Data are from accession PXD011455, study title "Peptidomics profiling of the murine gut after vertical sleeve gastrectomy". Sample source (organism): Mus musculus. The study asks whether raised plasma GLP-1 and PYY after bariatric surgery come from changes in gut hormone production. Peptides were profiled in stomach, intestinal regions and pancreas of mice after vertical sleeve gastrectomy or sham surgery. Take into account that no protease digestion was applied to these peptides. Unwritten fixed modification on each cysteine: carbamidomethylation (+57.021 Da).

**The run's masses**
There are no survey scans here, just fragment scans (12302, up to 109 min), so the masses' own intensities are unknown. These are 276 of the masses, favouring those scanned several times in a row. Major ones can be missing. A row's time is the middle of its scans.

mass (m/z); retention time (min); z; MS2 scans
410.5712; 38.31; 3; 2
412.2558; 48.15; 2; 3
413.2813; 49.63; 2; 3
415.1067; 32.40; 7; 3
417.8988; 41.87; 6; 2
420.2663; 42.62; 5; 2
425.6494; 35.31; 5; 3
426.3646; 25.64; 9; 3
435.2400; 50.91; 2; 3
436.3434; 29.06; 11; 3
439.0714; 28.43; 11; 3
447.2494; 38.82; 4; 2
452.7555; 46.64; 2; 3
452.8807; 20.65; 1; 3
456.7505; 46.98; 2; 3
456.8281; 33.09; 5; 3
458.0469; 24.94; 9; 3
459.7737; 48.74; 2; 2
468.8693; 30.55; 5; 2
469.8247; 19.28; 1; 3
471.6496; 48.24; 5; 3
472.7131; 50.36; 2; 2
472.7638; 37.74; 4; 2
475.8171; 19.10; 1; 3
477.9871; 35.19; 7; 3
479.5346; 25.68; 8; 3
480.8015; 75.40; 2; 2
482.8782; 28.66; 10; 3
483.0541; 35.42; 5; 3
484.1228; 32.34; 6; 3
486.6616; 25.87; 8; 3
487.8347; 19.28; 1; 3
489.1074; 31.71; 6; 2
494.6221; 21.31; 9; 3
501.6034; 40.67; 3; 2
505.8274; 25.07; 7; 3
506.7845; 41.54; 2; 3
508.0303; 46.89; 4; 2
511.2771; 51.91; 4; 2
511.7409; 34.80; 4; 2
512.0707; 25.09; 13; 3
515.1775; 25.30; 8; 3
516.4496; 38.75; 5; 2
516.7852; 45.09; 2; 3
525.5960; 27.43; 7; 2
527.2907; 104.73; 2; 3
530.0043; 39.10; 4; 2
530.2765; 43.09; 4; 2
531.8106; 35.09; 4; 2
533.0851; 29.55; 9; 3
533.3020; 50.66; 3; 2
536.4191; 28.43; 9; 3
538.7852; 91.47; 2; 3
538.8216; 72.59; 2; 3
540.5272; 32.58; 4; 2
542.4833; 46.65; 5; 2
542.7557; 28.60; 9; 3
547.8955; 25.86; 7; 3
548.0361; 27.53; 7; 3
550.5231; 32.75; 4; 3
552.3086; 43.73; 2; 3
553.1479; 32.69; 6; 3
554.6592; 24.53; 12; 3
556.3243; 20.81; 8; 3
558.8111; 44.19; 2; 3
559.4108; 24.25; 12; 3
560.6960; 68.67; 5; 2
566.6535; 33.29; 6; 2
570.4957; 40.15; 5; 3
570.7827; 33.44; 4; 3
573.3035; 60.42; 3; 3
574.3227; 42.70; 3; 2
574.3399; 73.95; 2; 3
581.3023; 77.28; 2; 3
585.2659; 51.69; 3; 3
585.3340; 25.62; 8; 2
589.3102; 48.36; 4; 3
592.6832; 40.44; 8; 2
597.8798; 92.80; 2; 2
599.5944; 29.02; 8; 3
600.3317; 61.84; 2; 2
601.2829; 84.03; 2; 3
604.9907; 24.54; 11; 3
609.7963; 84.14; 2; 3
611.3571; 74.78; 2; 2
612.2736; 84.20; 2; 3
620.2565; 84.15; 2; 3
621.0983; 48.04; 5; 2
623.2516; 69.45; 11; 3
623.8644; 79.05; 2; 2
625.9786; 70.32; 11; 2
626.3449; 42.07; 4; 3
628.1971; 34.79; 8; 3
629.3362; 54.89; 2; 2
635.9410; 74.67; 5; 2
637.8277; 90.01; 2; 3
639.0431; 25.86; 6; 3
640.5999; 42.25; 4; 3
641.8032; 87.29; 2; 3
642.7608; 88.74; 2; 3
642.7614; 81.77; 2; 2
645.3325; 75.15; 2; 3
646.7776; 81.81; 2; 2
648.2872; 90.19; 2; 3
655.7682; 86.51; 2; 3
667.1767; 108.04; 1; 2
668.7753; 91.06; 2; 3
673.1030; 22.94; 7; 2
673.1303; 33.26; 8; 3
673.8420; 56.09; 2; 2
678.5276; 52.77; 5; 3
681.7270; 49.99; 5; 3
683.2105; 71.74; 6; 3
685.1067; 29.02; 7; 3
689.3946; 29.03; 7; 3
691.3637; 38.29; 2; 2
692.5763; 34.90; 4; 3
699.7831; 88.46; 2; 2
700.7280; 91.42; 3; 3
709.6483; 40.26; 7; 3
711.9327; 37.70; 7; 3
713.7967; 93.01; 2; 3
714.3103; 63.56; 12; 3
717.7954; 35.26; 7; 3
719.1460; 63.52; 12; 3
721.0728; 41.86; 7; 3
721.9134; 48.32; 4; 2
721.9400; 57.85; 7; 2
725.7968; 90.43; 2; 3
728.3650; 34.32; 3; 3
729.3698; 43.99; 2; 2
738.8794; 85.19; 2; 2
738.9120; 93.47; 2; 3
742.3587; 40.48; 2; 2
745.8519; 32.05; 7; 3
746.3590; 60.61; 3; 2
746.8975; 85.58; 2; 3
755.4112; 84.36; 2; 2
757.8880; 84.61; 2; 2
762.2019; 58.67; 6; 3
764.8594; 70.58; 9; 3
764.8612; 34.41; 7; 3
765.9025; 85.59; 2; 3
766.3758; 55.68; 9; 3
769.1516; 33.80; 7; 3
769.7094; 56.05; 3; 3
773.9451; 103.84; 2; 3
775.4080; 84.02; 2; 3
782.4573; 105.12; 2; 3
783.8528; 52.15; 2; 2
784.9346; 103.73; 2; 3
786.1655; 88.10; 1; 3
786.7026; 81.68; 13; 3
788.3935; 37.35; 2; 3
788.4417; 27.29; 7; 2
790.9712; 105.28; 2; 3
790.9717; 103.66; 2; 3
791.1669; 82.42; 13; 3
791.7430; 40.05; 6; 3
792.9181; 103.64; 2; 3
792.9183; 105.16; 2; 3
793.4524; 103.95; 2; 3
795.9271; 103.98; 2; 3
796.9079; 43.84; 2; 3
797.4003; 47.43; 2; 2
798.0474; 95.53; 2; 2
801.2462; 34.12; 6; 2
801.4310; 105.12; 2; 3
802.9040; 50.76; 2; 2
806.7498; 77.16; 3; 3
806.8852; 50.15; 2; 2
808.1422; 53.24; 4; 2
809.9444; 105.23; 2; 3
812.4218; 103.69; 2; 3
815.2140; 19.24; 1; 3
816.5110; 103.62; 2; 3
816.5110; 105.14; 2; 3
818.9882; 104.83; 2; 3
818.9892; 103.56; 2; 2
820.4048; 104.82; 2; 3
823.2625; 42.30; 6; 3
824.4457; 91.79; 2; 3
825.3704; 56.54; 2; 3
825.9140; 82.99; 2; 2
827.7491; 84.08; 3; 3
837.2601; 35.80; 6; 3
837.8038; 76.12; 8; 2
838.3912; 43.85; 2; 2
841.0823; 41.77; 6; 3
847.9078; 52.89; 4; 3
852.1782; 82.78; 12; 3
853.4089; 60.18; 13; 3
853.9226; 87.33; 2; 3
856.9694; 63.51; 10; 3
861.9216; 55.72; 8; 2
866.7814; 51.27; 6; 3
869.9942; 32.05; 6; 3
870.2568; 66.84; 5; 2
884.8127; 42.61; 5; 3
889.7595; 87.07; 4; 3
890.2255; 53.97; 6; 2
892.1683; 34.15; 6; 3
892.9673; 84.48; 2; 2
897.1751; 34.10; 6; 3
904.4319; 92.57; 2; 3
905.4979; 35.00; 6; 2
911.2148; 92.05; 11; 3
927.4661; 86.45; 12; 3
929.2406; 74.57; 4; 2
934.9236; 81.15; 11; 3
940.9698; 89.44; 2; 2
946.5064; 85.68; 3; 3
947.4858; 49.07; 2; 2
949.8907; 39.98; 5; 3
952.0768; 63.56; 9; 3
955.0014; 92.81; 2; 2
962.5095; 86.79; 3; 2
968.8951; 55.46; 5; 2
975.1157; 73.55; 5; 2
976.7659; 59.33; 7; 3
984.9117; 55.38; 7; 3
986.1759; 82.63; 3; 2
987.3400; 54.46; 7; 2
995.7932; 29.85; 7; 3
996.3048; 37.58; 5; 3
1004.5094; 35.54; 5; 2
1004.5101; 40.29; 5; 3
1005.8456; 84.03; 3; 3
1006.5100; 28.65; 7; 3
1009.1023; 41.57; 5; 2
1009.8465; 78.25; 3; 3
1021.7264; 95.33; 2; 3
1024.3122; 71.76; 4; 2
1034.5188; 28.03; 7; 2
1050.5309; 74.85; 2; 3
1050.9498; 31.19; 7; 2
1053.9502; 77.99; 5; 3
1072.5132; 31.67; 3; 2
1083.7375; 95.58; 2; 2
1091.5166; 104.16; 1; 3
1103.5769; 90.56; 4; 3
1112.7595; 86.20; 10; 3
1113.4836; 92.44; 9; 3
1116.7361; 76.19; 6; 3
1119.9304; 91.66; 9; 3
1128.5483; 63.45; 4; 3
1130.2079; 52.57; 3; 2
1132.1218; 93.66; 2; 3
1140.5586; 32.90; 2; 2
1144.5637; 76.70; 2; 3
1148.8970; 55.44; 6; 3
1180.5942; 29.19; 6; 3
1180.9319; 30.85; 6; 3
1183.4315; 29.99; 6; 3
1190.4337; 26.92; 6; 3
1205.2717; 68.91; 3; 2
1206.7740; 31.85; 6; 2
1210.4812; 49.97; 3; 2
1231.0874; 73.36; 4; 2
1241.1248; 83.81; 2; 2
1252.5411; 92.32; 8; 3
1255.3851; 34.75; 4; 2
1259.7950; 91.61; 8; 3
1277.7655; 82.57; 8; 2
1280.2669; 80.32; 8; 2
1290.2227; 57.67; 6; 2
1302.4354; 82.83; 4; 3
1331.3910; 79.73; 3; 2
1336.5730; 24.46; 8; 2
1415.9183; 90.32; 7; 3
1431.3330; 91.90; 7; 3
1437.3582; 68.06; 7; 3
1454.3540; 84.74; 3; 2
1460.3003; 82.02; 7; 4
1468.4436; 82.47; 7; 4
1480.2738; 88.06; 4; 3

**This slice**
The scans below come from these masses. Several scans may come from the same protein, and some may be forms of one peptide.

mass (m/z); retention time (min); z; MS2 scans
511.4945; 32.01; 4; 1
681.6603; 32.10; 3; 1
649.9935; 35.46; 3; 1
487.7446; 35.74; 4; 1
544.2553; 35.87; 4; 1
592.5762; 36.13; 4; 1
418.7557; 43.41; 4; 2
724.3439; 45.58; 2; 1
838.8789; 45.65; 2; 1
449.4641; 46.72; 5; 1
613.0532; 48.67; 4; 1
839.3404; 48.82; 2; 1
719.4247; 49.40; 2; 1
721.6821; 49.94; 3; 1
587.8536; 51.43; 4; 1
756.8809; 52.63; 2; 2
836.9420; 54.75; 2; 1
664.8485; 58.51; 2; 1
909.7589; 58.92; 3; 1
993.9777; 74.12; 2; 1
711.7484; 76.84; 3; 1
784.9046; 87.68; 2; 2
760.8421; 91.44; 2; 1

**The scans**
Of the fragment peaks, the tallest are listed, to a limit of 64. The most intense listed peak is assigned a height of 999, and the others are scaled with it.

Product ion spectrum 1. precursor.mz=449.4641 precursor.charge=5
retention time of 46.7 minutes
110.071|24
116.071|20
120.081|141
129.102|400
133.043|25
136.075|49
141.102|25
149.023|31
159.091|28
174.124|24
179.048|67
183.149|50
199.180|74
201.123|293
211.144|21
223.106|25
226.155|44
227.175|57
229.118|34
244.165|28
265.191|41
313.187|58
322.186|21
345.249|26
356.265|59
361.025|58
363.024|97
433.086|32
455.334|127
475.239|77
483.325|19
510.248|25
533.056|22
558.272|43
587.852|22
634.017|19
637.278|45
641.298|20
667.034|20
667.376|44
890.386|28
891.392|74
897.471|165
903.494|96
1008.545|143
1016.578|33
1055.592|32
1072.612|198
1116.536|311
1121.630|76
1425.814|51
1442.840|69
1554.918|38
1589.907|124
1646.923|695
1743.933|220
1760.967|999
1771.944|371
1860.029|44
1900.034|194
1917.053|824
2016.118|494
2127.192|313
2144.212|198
Likeliest peptide: VKVGVNGFGRIGRLVTRAAIC 99%
Interpreted peaks: 179.048 is y1 | 1442.840 is y13 | 1589.907 is y14 | 1646.923 is y15 | 1760.967 is y16 | 1860.029 is y17 | 1917.053 is y18 | 2016.118 is y19 | 2144.212 is y20 | 1072.612 is y20^2 | 483.325 is b5 | 1425.814 is y13-17 | 1743.933 is y16-17 | 1900.034 is y18-17 | 2127.192 is y20-17 | 211.144 is b2-17 | 455.334 is a5 | 201.123 is internal VT | 120.081 is immonium F | 133.043 is immonium C(cam)

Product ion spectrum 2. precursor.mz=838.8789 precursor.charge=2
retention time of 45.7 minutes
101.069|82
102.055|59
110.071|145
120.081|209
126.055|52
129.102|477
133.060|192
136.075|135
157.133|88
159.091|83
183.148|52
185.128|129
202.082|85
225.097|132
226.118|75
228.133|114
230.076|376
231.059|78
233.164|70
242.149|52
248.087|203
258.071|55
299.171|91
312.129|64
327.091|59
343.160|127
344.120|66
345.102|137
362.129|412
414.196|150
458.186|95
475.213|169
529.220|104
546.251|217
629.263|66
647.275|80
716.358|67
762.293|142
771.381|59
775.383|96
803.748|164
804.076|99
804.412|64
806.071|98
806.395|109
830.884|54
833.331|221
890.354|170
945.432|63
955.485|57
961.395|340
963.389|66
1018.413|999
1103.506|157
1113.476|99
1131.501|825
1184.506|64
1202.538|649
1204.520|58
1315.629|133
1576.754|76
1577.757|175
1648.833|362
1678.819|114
Likeliest peptide: SHSSTFDAGAGIALNDN 99%
Interpreted peaks: 133.060 is y1 | 248.087 is y2 | 362.129 is y3 | 475.213 is y4 | 546.251 is y5 | 716.358 is y7 | 225.097 is b2 | 312.129 is b3 | 647.275 is b6 | 833.331 is b8 | 890.354 is b9 | 961.395 is b10 | 1018.413 is b11 | 1131.501 is b12 | 1202.538 is b13 | 1315.629 is b14 | 230.076 is y2-18 | 231.059 is y2-17 | 344.120 is y3-18 | 345.102 is y3-17 | 458.186 is y4-17 | 529.220 is y5-17 | 629.263 is b6-18 | 1103.506 is a12 | 157.133 is internal IA-28 | 185.128 is internal IA | 228.133 is internal LN | 242.149 is internal AGI | 299.171 is internal ALN | 343.160 is internal LND | 414.196 is internal ALND | 110.071 is immonium H | 120.081 is immonium F

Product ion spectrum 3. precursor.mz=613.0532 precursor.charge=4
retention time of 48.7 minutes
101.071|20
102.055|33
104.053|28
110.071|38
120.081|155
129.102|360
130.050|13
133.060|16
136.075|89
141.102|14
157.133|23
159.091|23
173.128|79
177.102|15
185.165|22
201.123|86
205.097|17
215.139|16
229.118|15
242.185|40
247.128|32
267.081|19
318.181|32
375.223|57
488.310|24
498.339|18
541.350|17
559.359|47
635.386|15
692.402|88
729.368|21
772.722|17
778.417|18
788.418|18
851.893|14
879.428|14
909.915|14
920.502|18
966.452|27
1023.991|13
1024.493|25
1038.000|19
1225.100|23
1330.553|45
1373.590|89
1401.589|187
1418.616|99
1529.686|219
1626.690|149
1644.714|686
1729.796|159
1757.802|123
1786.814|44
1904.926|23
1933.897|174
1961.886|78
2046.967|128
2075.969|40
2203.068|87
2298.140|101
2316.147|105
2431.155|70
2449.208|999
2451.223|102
Likeliest peptide: MCRQCFRQYAKDIGFIKLD 99%
Interpreted peaks: 247.128 is y2 | 375.223 is y3 | 488.310 is y4 | 692.402 is y6 | 920.502 is y8 | 1330.553 is b9 | 1401.589 is b10 | 1529.686 is b11 | 1644.714 is b12 | 1757.802 is b13 | 1961.886 is b15 | 1038.000 is b16^2 | 2203.068 is b17 | 2316.147 is b18 | 772.722 is b18^3 | 229.118 is y2-18 | 1626.690 is b12-18 | 2298.140 is b18-18 | 1373.590 is a10 | 1729.796 is a13 | 1933.897 is a15 | 1225.100 is parent^2 | 177.102 is internal GF-28 | 205.097 is internal GF | 242.185 is internal IK | 318.181 is internal IGF | 101.071 is immonium Q | 104.053 is immonium M | 120.081 is immonium F | 136.075 is immonium Y

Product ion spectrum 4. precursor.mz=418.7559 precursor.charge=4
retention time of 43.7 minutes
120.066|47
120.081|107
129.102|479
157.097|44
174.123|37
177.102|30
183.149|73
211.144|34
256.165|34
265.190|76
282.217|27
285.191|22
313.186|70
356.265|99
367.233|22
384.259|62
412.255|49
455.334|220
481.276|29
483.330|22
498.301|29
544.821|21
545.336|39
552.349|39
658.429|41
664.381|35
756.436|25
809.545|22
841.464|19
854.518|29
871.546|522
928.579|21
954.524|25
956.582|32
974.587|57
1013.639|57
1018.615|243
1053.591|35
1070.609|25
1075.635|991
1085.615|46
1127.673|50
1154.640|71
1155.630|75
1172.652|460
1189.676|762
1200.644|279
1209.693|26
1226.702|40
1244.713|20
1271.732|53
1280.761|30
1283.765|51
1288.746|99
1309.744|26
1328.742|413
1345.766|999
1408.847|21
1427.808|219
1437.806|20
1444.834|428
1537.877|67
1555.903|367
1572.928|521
Compared with scan 1, the neutral mass is about 571.29 Da lighter. Recurring here: that scan's b5. Shifted by that mass: scan 1's y13 to 871.546 (y8 here), y14 to 1018.615 (y9 here), y15 to 1075.635 (y10 here), y16 to 1189.676 (y11 here), y17 to 1288.746 (y12 here).
Likeliest peptide: VKVGVNGFGRIGRLVT 99%
Interpreted peaks: 120.066 is y1 | 545.336 is y5 | 658.429 is y6 | 871.546 is y8 | 1018.615 is y9 | 1075.635 is y10 | 1189.676 is y11 | 1288.746 is y12 | 1345.766 is y13 | 1444.834 is y14 | 1572.928 is y15 | 384.259 is b4 | 483.330 is b5 | 1127.673 is b11 | 854.518 is y8-17 | 1172.652 is y11-17 | 1328.742 is y13-17 | 664.381 is y13-18^2 | 1427.808 is y14-17 | 1555.903 is y15-17 | 211.144 is b2-17 | 367.233 is b4-17 | 356.265 is a4 | 455.334 is a5 | 129.102 is internal VG-28 | 157.097 is internal VG | 256.165 is internal VGV | 285.191 is internal KVG | 120.081 is immonium F

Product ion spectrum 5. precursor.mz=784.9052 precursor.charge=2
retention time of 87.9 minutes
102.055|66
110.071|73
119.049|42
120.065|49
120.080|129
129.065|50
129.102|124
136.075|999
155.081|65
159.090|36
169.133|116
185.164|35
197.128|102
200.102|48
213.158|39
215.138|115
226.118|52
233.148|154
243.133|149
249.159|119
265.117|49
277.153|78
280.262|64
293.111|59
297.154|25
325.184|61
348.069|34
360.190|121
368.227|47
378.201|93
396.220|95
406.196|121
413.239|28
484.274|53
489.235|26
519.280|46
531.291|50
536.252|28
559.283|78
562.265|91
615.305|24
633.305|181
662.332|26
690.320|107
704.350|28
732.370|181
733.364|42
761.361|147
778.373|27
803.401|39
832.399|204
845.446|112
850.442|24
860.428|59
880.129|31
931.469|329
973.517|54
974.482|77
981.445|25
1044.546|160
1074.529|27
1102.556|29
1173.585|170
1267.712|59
Likeliest peptide: AGAPVYMAAVLEYLT 99%
Interpreted peaks: 120.065 is y1 | 233.148 is y2 | 129.065 is b2 | 200.102 is b3 | 297.154 is b4 | 396.220 is b5 | 559.283 is b6 | 690.320 is b7 | 761.361 is b8 | 832.399 is b9 | 931.469 is b10 | 1044.546 is b11 | 1173.585 is b12 | 102.055 is y1-18 | 215.138 is y2-18 | 378.201 is y3-18 | 368.227 is a5 | 531.291 is a6 | 662.332 is a7 | 733.364 is a8 | 169.133 is internal PV-28 | 185.164 is internal VL-28 | 197.128 is internal PV | 213.158 is internal VL | 226.118 is internal GAP | 243.133 is internal LE | 249.159 is internal YL-28 | 265.117 is internal EY-28 | 277.153 is internal YL | 293.111 is internal EY | 325.184 is internal GAPV | 360.190 is internal PVY | 406.196 is internal LEY | 413.239 is internal AVLE | 519.280 is internal LEYL | 562.265 is internal PVYMA | 633.305 is internal PVYMAA | 136.075 is immonium Y

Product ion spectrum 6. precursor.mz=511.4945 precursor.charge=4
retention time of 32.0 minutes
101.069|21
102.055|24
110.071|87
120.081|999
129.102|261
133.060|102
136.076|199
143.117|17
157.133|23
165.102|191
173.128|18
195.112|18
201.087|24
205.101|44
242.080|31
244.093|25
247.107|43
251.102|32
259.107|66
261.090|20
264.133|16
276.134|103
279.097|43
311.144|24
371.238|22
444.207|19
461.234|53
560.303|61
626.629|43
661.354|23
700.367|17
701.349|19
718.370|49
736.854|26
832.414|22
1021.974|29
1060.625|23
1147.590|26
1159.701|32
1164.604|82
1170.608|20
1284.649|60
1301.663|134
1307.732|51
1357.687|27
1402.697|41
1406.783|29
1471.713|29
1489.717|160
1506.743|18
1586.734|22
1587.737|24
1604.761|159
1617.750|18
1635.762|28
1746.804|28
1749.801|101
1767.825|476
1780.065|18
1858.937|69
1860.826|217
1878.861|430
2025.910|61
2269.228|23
Likeliest peptide: FQYDSTHGKFNGTVKAEN 99%
Interpreted peaks: 133.060 is y1 | 461.234 is y4 | 560.303 is y5 | 661.354 is y6 | 718.370 is y7 | 832.414 is y8 | 1164.604 is y11 | 1301.663 is y12 | 1402.697 is y13 | 1604.761 is y15 | 1767.825 is y16 | 276.134 is b2 | 244.093 is y2-18 | 444.207 is y4-17 | 700.367 is y7-18 | 701.349 is y7-17 | 1471.713 is y14-18 | 736.854 is y14-17^2 | 1587.737 is y15-17 | 1749.801 is y16-18 | 1878.861 is y17-17 | 259.107 is b2-17 | 1021.974 is parent^2 | 201.087 is internal AE | 251.102 is internal YD-28 | 279.097 is internal YD | 101.069 is immonium Q | 102.055 is immonium E | 110.071 is immonium H | 120.081 is immonium F | 136.076 is immonium Y

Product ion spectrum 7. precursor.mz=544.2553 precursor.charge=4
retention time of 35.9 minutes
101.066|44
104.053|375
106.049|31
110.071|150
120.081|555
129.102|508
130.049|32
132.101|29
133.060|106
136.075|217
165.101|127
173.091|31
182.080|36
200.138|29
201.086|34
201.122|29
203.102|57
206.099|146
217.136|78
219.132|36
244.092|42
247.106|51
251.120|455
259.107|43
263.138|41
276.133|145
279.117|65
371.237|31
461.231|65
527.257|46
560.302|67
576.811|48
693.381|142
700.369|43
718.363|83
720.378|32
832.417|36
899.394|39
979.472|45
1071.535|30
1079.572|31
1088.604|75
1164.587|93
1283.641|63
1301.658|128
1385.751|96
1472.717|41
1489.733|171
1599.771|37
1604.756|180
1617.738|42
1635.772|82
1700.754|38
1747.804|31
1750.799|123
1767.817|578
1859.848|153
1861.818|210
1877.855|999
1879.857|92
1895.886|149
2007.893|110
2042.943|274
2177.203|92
Against scan 6, the neutral mass is about 131.04 Da heavier. Shared peaks include scan 6's y4, y5, y7, y8, y11, y12, y15 and y16.
Likeliest peptide: MFQYDSTHGKFNGTVKAEN 99%
Interpreted peaks: 133.060 is y1 | 461.231 is y4 | 560.302 is y5 | 718.363 is y7 | 832.417 is y8 | 979.472 is y9 | 1164.587 is y11 | 1301.658 is y12 | 1489.733 is y14 | 1604.756 is y15 | 1767.817 is y16 | 1895.886 is y17 | 2042.943 is y18 | 279.117 is b2 | 244.092 is y2-18 | 700.369 is y7-18 | 1283.641 is y12-18 | 1472.717 is y14-17 | 1750.799 is y16-17 | 1877.855 is y17-18 | 251.120 is a2 | 173.091 is internal AE-28 | 200.138 is internal KA | 201.086 is internal AE | 201.122 is internal TV | 276.133 is internal FQ | 104.053 is immonium M | 110.071 is immonium H | 120.081 is immonium F | 136.075 is immonium Y

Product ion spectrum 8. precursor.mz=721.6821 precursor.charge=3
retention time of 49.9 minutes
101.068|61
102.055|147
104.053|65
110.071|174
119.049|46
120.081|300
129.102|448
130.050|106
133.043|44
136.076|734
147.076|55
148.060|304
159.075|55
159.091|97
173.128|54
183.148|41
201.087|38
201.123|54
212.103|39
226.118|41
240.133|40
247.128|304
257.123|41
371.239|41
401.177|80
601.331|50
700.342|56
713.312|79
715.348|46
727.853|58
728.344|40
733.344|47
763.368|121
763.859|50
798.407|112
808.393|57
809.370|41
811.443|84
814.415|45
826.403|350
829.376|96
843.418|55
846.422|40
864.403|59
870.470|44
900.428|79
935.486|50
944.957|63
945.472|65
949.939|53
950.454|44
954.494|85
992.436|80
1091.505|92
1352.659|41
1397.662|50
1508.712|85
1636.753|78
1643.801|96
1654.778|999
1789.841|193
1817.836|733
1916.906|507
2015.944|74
Likeliest peptide: ERDPTNIKWGEAGAEYVVE 99%
Interpreted peaks: 148.060 is y1 | 247.128 is y2 | 401.177 is b3 | 713.312 is b6 | 826.403 is b7 | 954.494 is b8 | 727.853 is b13^2 | 763.368 is b14^2 | 1654.778 is b15 | 1817.836 is b16 | 1916.906 is b17 | 130.050 is y1-18 | 808.393 is b7-18 | 809.370 is b7-17 | 1508.712 is b14-17 | 1636.753 is b15-18 | 102.055 is a1 | 798.407 is a7 | 1789.841 is a16 | 201.087 is internal EA | 136.076 is immonium Y | 159.091 is immonium W

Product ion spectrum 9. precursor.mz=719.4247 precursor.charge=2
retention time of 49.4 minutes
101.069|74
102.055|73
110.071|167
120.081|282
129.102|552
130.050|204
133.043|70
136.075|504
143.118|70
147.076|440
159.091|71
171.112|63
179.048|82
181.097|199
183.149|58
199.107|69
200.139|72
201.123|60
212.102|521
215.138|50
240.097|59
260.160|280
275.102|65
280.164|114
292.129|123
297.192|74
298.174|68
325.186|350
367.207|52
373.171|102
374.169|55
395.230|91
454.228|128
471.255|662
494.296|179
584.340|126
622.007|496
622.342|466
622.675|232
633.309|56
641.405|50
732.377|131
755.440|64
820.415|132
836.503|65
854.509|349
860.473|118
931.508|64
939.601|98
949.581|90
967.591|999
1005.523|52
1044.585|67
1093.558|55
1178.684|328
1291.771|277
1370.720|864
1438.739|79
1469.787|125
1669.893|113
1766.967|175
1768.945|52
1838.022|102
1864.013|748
Likeliest peptide: KVTIAQGGVLPNIQ 90%
Interpreted peaks: 147.076 is y1 | 260.160 is y2 | 471.255 is y4 | 584.340 is y5 | 755.440 is b8 | 854.509 is b9 | 967.591 is b10 | 1178.684 is b12 | 1291.771 is b13 | 130.050 is y1-17 | 454.228 is y4-17 | 836.503 is b9-18 | 949.581 is b10-18 | 939.601 is a10 | 325.186 is internal LPN | 101.069 is immonium Q

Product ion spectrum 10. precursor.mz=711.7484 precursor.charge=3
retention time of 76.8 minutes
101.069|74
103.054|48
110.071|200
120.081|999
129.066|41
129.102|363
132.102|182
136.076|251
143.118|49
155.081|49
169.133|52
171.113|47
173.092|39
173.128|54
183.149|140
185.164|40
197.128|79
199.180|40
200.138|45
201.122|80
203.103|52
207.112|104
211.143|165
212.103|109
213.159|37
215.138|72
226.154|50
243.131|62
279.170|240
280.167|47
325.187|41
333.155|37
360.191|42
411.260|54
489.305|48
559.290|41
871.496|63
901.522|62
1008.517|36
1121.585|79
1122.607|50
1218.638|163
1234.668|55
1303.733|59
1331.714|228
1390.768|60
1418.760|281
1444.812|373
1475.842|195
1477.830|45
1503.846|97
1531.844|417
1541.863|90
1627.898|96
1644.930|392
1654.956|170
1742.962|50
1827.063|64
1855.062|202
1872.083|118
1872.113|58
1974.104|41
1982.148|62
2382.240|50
Likeliest peptide: LSPILGKDNTIEHLLPLFL 90%
Interpreted peaks: 132.102 is y1 | 279.170 is y2 | 489.305 is y4 | 201.122 is b2 | 411.260 is b4 | 1418.760 is b13 | 1531.844 is b14 | 1644.930 is b15 | 871.496 is b16^2 | 1855.062 is b17 | 280.167 is b3-18 | 1627.898 is b15-17 | 173.128 is a2 | 1390.768 is a13 | 1503.846 is a14 | 1827.063 is a17 | 143.118 is internal LG-28 | 171.113 is internal LG | 183.149 is internal PI-28 | 197.128 is internal TI-18 | 211.143 is internal PI | 215.138 is internal TI | 243.131 is internal IE | 110.071 is immonium H | 120.081 is immonium F

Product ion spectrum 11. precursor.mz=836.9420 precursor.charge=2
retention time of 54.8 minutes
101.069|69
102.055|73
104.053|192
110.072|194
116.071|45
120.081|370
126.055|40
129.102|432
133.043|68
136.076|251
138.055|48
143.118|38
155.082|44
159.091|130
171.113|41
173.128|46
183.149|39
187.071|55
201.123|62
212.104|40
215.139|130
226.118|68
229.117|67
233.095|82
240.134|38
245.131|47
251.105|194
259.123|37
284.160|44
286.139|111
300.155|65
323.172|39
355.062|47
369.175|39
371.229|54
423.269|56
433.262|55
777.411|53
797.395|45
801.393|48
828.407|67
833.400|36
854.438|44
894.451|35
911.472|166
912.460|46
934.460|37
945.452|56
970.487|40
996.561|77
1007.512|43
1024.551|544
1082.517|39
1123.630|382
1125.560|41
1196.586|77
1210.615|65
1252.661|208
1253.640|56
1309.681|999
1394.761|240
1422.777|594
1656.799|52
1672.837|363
Likeliest peptide: KVIHDNFGIVEGLMT 99%
Interpreted peaks: 251.105 is y2 | 854.438 is b7 | 911.472 is b8 | 1024.551 is b9 | 1123.630 is b10 | 1252.661 is b11 | 1309.681 is b12 | 1422.777 is b13 | 777.411 is b14^2 | 102.055 is y1-18 | 233.095 is y2-18 | 894.451 is b8-17 | 1007.512 is b9-17 | 996.561 is a9 | 143.118 is internal GI-28 | 171.113 is internal GI | 187.071 is internal EG | 201.123 is internal VE-28 | 229.117 is internal VE | 245.131 is internal LM | 286.139 is internal VEG | 300.155 is internal EGL | 104.053 is immonium M | 110.072 is immonium H | 120.081 is immonium F

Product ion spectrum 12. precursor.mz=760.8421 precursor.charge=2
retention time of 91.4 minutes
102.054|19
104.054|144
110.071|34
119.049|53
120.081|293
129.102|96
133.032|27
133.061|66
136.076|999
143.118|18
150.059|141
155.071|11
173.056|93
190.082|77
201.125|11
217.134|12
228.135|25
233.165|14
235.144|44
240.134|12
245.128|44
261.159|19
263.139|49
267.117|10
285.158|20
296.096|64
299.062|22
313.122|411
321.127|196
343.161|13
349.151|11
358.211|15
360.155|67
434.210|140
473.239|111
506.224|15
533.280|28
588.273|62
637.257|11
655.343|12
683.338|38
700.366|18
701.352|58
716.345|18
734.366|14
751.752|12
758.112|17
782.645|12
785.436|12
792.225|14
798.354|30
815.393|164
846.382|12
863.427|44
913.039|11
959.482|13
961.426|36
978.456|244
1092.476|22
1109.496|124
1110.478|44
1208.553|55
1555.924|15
Likeliest peptide: DPFIDLNYMVYM 99%
Interpreted peaks: 150.059 is y1 | 313.122 is y2 | 360.155 is b3 | 473.239 is b4 | 701.352 is b6 | 815.393 is b7 | 978.456 is b8 | 1109.496 is b9 | 683.338 is b6-18 | 961.426 is b8-17 | 1092.476 is b9-17 | 217.134 is internal PF-28 | 228.135 is internal LN | 233.165 is internal FI-28 | 235.144 is internal VY-28 | 245.128 is internal PF | 261.159 is internal FI | 263.139 is internal VY | 343.161 is internal DLN | 358.211 is internal PFI | 506.224 is internal DLNY | 700.366 is internal PFIDLN | 104.054 is immonium M | 120.081 is immonium F | 136.076 is immonium Y

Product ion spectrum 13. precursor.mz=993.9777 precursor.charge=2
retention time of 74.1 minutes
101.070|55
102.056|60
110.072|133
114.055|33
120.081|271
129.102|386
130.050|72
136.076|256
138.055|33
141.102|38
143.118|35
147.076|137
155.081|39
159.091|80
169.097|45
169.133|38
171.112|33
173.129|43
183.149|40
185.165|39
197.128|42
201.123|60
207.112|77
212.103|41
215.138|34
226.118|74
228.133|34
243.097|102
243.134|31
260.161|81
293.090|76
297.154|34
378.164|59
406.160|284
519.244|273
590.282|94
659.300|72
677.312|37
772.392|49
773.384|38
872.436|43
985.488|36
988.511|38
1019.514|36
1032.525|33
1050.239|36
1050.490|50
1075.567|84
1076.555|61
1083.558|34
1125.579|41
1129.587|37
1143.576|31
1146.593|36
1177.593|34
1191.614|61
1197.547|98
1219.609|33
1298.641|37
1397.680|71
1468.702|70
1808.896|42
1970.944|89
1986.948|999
Likeliest peptide: (ac)-AEYLASIFGTEKDKVNC 99%
Interpreted peaks: 293.090 is y2 | 1050.490 is y9 | 1197.547 is y10 | 1397.680 is y12 | 1468.702 is y13 | 114.055 is b1 | 243.097 is b2 | 406.160 is b3 | 519.244 is b4 | 590.282 is b5 | 677.312 is b6 | 1808.896 is b16 | 659.300 is b6-18 | 772.392 is b7-18 | 378.164 is a3 | 1986.948 is parent | 102.056 is immonium E | 120.081 is immonium F | 136.076 is immonium Y

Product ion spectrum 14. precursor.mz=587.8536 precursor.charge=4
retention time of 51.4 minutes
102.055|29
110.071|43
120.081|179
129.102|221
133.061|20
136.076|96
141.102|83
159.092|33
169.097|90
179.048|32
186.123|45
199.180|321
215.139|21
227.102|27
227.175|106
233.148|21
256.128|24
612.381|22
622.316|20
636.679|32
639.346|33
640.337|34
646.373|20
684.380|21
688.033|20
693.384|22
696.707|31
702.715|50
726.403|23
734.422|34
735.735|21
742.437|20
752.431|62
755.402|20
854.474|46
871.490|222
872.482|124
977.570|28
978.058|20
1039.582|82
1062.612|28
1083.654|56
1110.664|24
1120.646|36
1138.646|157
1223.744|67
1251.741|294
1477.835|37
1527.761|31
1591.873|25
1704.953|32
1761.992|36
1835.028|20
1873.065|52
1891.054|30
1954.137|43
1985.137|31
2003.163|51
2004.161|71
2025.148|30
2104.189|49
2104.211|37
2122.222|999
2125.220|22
Likeliest peptide: IIPASTGAAKAVGKVIPELNGKLT 90%
Interpreted peaks: 233.148 is y2 | 871.490 is y8 | 1083.654 is y10 | 1954.137 is y20 | 977.570 is y20^2 | 2025.148 is y21 | 2122.222 is y22 | 227.175 is b2 | 102.055 is y1-18 | 215.139 is y2-18 | 854.474 is y8-17 | 1251.741 is y12-17 | 2104.211 is y22-18 | 693.384 is b8-18 | 1120.646 is b13-17 | 199.180 is a2 | 141.102 is internal PA-28 | 169.097 is internal PA | 186.123 is internal GK | 227.102 is internal PE | 256.128 is internal PAS | 639.346 is internal PELNGK

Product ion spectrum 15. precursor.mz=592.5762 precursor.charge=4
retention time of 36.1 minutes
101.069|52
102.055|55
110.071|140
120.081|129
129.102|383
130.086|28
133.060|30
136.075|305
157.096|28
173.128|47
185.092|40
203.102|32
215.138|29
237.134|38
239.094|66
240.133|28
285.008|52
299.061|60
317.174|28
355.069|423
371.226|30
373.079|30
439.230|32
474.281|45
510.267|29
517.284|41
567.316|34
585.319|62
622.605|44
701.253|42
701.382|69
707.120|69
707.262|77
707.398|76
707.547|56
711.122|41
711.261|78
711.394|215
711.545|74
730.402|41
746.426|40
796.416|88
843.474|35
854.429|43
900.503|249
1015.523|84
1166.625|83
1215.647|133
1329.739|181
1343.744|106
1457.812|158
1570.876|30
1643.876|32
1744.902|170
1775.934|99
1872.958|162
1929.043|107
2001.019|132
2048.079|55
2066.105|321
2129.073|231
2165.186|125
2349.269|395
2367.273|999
Likeliest peptide: TTVHAITATQKTVDGPSGKLWR 99%
Interpreted peaks: 474.281 is y3 | 746.426 is y6 | 843.474 is y7 | 900.503 is y8 | 1015.523 is y9 | 1215.647 is y11 | 1343.744 is y12 | 1643.876 is y15 | 1744.902 is y16 | 1929.043 is y18 | 2066.105 is y19 | 517.284 is y19^4 | 2165.186 is y20 | 203.102 is b2 | 439.230 is b4 | 510.267 is b5 | 2048.079 is y19-18 | 185.092 is b2-18 | 2367.273 is parent | 110.071 is immonium H

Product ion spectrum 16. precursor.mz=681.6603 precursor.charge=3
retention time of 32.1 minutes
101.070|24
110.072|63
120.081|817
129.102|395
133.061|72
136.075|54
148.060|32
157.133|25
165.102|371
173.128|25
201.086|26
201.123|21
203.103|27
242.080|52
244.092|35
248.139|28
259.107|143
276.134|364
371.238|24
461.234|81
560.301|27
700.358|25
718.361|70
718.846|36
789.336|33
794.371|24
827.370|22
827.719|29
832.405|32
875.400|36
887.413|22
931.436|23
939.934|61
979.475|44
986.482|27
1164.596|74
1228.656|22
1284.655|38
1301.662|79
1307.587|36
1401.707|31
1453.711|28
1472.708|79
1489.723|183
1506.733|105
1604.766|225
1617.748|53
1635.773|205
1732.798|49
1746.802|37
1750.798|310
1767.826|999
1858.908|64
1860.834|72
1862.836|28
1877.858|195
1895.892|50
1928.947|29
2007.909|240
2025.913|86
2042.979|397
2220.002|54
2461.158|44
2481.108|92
The same neutral mass as scan 6, in a different charge state and at about the same time. Recurring here: scan 6's y4, y5, y7, y8, y11, y12, y15 and y16.
Likeliest peptide: FQYDSTHGKFNGTVKAEN 99%
Interpreted peaks: 133.061 is y1 | 461.234 is y4 | 560.301 is y5 | 718.361 is y7 | 832.405 is y8 | 979.475 is y9 | 1164.596 is y11 | 1301.662 is y12 | 1489.723 is y14 | 1604.766 is y15 | 1767.826 is y16 | 1895.892 is y17 | 276.134 is b2 | 244.092 is y2-18 | 700.358 is y7-18 | 1472.708 is y14-17 | 794.371 is y15-17^2 | 1750.798 is y16-17 | 875.400 is y16-18^2 | 1877.858 is y17-18 | 939.934 is y17-17^2 | 259.107 is b2-17 | 1307.587 is b11-18 | 248.139 is a2 | 173.128 is internal TV-28 | 201.086 is internal AE | 201.123 is internal TV | 101.070 is immonium Q | 110.072 is immonium H | 120.081 is immonium F | 136.075 is immonium Y

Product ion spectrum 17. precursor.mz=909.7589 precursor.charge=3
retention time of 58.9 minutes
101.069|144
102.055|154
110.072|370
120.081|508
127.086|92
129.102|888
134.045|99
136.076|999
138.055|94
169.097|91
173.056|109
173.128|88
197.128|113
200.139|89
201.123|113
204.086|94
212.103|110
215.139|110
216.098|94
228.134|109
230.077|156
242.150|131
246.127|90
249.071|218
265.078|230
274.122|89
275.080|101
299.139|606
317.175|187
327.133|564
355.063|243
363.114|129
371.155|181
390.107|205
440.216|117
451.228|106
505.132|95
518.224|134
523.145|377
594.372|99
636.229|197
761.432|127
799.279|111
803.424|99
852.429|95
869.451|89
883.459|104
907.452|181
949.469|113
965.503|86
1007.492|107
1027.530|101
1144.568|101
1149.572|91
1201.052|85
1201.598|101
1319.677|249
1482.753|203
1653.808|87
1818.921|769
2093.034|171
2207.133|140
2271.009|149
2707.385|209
Likeliest peptide: YYIQQDTKGDYQKALLYLCGGDD 90%
Interpreted peaks: 134.045 is y1 | 249.071 is y2 | 363.114 is y4 | 523.145 is y5 | 636.229 is y6 | 1201.052 is y21^2 | 327.133 is b2 | 440.216 is b3 | 505.132 is y5-18 | 2271.009 is y20-17 | 299.139 is a2 | 230.077 is internal GGD | 275.080 is internal CGG | 390.107 is internal CGGD | 101.069 is immonium Q | 136.076 is immonium Y

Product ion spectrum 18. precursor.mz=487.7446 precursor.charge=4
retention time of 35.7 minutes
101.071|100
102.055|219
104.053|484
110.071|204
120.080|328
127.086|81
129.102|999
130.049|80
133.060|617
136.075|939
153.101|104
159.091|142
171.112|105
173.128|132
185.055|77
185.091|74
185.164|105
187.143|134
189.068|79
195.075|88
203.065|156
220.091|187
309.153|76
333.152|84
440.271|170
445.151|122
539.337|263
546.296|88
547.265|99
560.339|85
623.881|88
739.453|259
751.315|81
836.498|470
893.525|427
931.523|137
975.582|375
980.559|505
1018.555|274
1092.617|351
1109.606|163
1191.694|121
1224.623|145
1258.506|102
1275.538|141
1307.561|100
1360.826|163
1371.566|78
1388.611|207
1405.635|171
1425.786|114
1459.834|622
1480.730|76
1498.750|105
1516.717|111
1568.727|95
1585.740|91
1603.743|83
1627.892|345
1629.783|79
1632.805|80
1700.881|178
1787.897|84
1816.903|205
Likeliest peptide: MGVNHEKYDNSLKIVSN 99%
Interpreted peaks: 133.060 is y1 | 220.091 is y2 | 560.339 is y5 | 1816.903 is y16 | 189.068 is b2 | 1275.538 is b11 | 1388.611 is b12 | 1516.717 is b13 | 1629.783 is b14 | 203.065 is y2-17 | 1258.506 is b11-17 | 102.055 is immonium E | 104.053 is immonium M | 110.071 is immonium H | 136.075 is immonium Y
Further peaks fit a co-eluting peptide: QM(ox)WISKQEYDESGPSIVHRK [z=5] - 440.271 is y3 | 539.337 is y4 | 739.453 is y6 | 893.525 is y8 | 980.559 is y9 | 1109.606 is y10 | 1224.623 is y11

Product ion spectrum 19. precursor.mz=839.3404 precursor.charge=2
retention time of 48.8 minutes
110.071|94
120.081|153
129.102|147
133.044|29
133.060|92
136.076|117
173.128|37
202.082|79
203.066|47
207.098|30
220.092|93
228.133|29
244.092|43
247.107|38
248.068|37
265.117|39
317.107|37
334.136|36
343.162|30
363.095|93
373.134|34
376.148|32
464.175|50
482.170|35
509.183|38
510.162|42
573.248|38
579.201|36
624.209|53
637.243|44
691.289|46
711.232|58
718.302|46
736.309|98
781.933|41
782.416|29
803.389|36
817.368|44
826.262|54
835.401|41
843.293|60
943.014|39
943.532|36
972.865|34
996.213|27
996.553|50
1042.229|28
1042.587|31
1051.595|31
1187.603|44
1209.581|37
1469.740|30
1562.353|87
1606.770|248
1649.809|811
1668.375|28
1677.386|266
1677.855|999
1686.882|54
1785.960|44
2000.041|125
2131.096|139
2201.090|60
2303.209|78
Likeliest peptide: YTEDQVVSCDFNSN 99%
Interpreted peaks: 133.060 is y1 | 220.092 is y2 | 334.136 is y3 | 843.293 is y7 | 265.117 is b2 | 509.183 is b4 | 637.243 is b5 | 736.309 is b6 | 202.082 is y2-18 | 203.066 is y2-17 | 317.107 is y3-17 | 464.175 is y4-17 | 579.201 is y5-17 | 826.262 is y7-17 | 247.107 is b2-18 | 376.148 is b3-18 | 718.302 is b6-18 | 817.368 is b7-18 | 343.162 is internal DQV | 363.095 is internal SCD | 373.134 is internal EDQ | 510.162 is internal SCDF | 120.081 is immonium F | 133.044 is immonium C(cam) | 136.076 is immonium Y

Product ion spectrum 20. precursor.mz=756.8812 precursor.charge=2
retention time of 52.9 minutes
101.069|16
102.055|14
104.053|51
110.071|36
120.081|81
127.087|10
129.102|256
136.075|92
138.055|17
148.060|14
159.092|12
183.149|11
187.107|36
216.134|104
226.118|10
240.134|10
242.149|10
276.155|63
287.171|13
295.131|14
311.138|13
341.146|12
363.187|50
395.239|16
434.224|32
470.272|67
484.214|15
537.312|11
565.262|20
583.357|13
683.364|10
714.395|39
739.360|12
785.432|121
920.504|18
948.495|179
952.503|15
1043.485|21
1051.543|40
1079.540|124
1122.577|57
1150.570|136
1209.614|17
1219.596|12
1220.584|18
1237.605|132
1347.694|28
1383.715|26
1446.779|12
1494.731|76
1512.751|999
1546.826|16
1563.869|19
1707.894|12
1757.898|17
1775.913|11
Likeliest peptide: RVVDLMAYMASKE 99%
Interpreted peaks: 148.060 is y1 | 276.155 is y2 | 363.187 is y3 | 434.224 is y4 | 565.262 is y5 | 1043.485 is y9 | 470.272 is b4 | 583.357 is b5 | 714.395 is b6 | 785.432 is b7 | 948.495 is b8 | 1079.540 is b9 | 1150.570 is b10 | 1237.605 is b11 | 1219.596 is b11-18 | 1220.584 is b11-17 | 1347.694 is b12-18 | 920.504 is a8 | 1051.543 is a9 | 1122.577 is a10 | 1209.614 is a11 | 1512.751 is parent | 287.171 is internal ASK | 102.055 is immonium E | 104.053 is immonium M | 136.075 is immonium Y

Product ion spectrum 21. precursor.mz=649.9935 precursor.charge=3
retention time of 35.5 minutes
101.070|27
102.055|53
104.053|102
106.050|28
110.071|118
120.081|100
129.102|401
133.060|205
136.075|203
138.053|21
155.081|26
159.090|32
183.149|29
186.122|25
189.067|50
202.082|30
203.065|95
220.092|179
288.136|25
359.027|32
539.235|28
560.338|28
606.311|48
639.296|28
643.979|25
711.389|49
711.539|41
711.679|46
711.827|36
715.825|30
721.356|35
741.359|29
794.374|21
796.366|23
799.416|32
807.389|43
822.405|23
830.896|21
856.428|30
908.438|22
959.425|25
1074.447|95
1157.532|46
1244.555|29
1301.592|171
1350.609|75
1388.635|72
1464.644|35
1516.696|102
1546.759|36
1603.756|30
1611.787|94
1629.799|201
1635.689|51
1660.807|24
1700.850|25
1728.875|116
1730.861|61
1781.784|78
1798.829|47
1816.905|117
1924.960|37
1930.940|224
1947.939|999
The same neutral mass as scan 18, in a different charge state and at about the same time. Recurring here: scan 18's b2, b12, b13, b14, y1, y2, y5 and y16.
Likeliest peptide: MGVNHEKYDNSLKIVSN 99%
Interpreted peaks: 133.060 is y1 | 220.092 is y2 | 560.338 is y5 | 1546.759 is y13 | 1660.807 is y14 | 830.896 is y14^2 | 1816.905 is y16 | 606.311 is y16^3 | 189.067 is b2 | 288.136 is b3 | 539.235 is b5 | 796.366 is b7 | 959.425 is b8 | 1074.447 is b9 | 1388.635 is b12 | 1516.696 is b13 | 1629.799 is b14 | 1728.875 is b15 | 908.438 is b16^2 | 202.082 is y2-18 | 203.065 is y2-17 | 822.405 is y14-17^2 | 1611.787 is b14-18 | 856.428 is b15-17^2 | 643.979 is parent-18^3 | 1947.939 is parent | 102.055 is immonium E | 104.053 is immonium M | 110.071 is immonium H | 136.075 is immonium Y

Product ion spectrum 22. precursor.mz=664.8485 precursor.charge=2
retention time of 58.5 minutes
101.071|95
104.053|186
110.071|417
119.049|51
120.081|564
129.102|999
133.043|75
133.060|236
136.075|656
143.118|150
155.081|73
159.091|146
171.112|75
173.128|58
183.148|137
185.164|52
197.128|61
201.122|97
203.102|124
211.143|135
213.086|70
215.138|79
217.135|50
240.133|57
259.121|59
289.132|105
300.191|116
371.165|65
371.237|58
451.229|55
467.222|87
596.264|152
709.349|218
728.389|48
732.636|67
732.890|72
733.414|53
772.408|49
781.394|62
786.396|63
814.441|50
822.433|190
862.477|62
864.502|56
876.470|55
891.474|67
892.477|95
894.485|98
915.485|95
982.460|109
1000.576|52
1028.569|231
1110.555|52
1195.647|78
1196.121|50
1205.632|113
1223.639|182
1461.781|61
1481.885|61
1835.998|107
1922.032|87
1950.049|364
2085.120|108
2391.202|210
Likeliest peptide: (ac)-STVHEILCKLS 99%
Interpreted peaks: 467.222 is b4 | 596.264 is b5 | 709.349 is b6 | 822.433 is b7 | 982.460 is b8 | 1110.555 is b9 | 1223.639 is b10 | 201.122 is y2-18 | 213.086 is b2-18 | 1205.632 is b10-18 | 203.102 is a2 | 1195.647 is a10 | 110.071 is immonium H | 133.043 is immonium C(cam)

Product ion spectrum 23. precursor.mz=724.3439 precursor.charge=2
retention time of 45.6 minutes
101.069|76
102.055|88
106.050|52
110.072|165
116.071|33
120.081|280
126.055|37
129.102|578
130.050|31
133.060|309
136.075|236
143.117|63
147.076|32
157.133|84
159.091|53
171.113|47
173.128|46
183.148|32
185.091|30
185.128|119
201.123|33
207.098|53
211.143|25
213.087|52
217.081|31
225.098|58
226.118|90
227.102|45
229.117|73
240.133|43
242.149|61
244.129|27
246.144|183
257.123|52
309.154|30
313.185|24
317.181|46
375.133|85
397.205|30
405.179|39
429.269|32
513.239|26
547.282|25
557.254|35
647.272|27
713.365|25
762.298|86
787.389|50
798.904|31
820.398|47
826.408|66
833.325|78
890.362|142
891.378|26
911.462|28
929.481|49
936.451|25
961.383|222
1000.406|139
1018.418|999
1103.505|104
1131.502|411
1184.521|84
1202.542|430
Against scan 2, this peptide measures about 229.07 Da lighter. Shared peaks include scan 2's b2, b6, b9, b11, b12, b13 and y1. Moved by the same mass: scan 2's y4 to 246.144 (y2 here), y5 to 317.181 (y3 here).
Likeliest peptide: SHSSTFDAGAGIALN 99%
Interpreted peaks: 133.060 is y1 | 246.144 is y2 | 317.181 is y3 | 225.098 is b2 | 647.272 is b6 | 762.298 is b7 | 890.362 is b9 | 1018.418 is b11 | 1131.502 is b12 | 1202.542 is b13 | 229.117 is y2-17 | 1000.406 is b11-18 | 557.254 is b12-18^2 | 1184.521 is b13-18 | 1103.505 is a12 | 143.117 is internal GI-28 | 157.133 is internal IA-28 | 171.113 is internal GI | 185.128 is internal IA | 242.149 is internal AGI | 257.123 is internal AGAG | 313.185 is internal AGIA | 110.072 is immonium H | 120.081 is immonium F

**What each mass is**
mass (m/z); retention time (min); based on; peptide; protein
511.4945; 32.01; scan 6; FQYDSTHGKFNGTVKAEN; Gapdh
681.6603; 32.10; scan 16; FQYDSTHGKFNGTVKAEN; Gapdh
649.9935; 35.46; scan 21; MGVNHEKYDNSLKIVSN; Gapdh
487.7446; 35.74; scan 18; MGVNHEKYDNSLKIVSN; Gapdh
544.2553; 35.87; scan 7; MFQYDSTHGKFNGTVKAEN; Gapdh
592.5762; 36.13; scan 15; TTVHAITATQKTVDGPSGKLWR; Gapdh
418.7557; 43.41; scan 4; VKVGVNGFGRIGRLVT; Gapdh
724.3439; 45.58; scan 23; SHSSTFDAGAGIALN; Gapdh
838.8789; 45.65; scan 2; SHSSTFDAGAGIALNDN; Gapdh
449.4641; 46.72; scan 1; VKVGVNGFGRIGRLVTRAAIC; Gapdh
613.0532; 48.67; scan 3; MCRQCFRQYAKDIGFIKLD; Rps29
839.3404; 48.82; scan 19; YTEDQVVSCDFNSN; Gapdh
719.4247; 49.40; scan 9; KVTIAQGGVLPNIQ; Hist2h2aa1 (or a close relative)
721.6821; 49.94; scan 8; ERDPTNIKWGEAGAEYVVE; Gapdh
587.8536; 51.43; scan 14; IIPASTGAAKAVGKVIPELNGKLT; Gapdh
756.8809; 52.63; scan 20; RVVDLMAYMASKE; Gapdh
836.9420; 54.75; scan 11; KVIHDNFGIVEGLMT; Gapdh
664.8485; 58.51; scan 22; (ac)-STVHEILCKLS; Anxa2
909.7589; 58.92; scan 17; YYIQQDTKGDYQKALLYLCGGDD; Anxa2
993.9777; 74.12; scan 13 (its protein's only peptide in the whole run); (ac)-AEYLASIFGTEKDKVNC; U2af1 (or a close relative) (rests on one peptide)
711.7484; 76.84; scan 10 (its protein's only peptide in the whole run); LSPILGKDNTIEHLLPLFL; Ppp2r1a (rests on one peptide)
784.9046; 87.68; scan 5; AGAPVYMAAVLEYLT; Hist2h2aa1 (or a close relative)
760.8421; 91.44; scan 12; DPFIDLNYMVYM; Gapdh

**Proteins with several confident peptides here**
- Scans 1, 2, 4, 6, 7, 8, 11, 12, 14, 15, 16, 18, 19, 20, 21 and 23: 14 peptides of Glyceraldehyde-3-phosphate dehydrogenase (Gapdh, P16858). These scans cover residues 2-22, 33-62, 77-95, 131-147, 160-195, 204-227, 274-304 and 321-333 of its 333 residues.
- Scans 5 and 9: 2 peptides of Histone H2A type 2-A (Hist2h2aa1, Q6GSS7). These scans cover residues 46-60 and 100-113 of its 130 residues. Each could also come from a close relative.
- Scans 17 and 22: 2 peptides of Annexin A2 (Anxa2, P07356). These scans cover residues 2-12 and 317-339 of its 339 residues.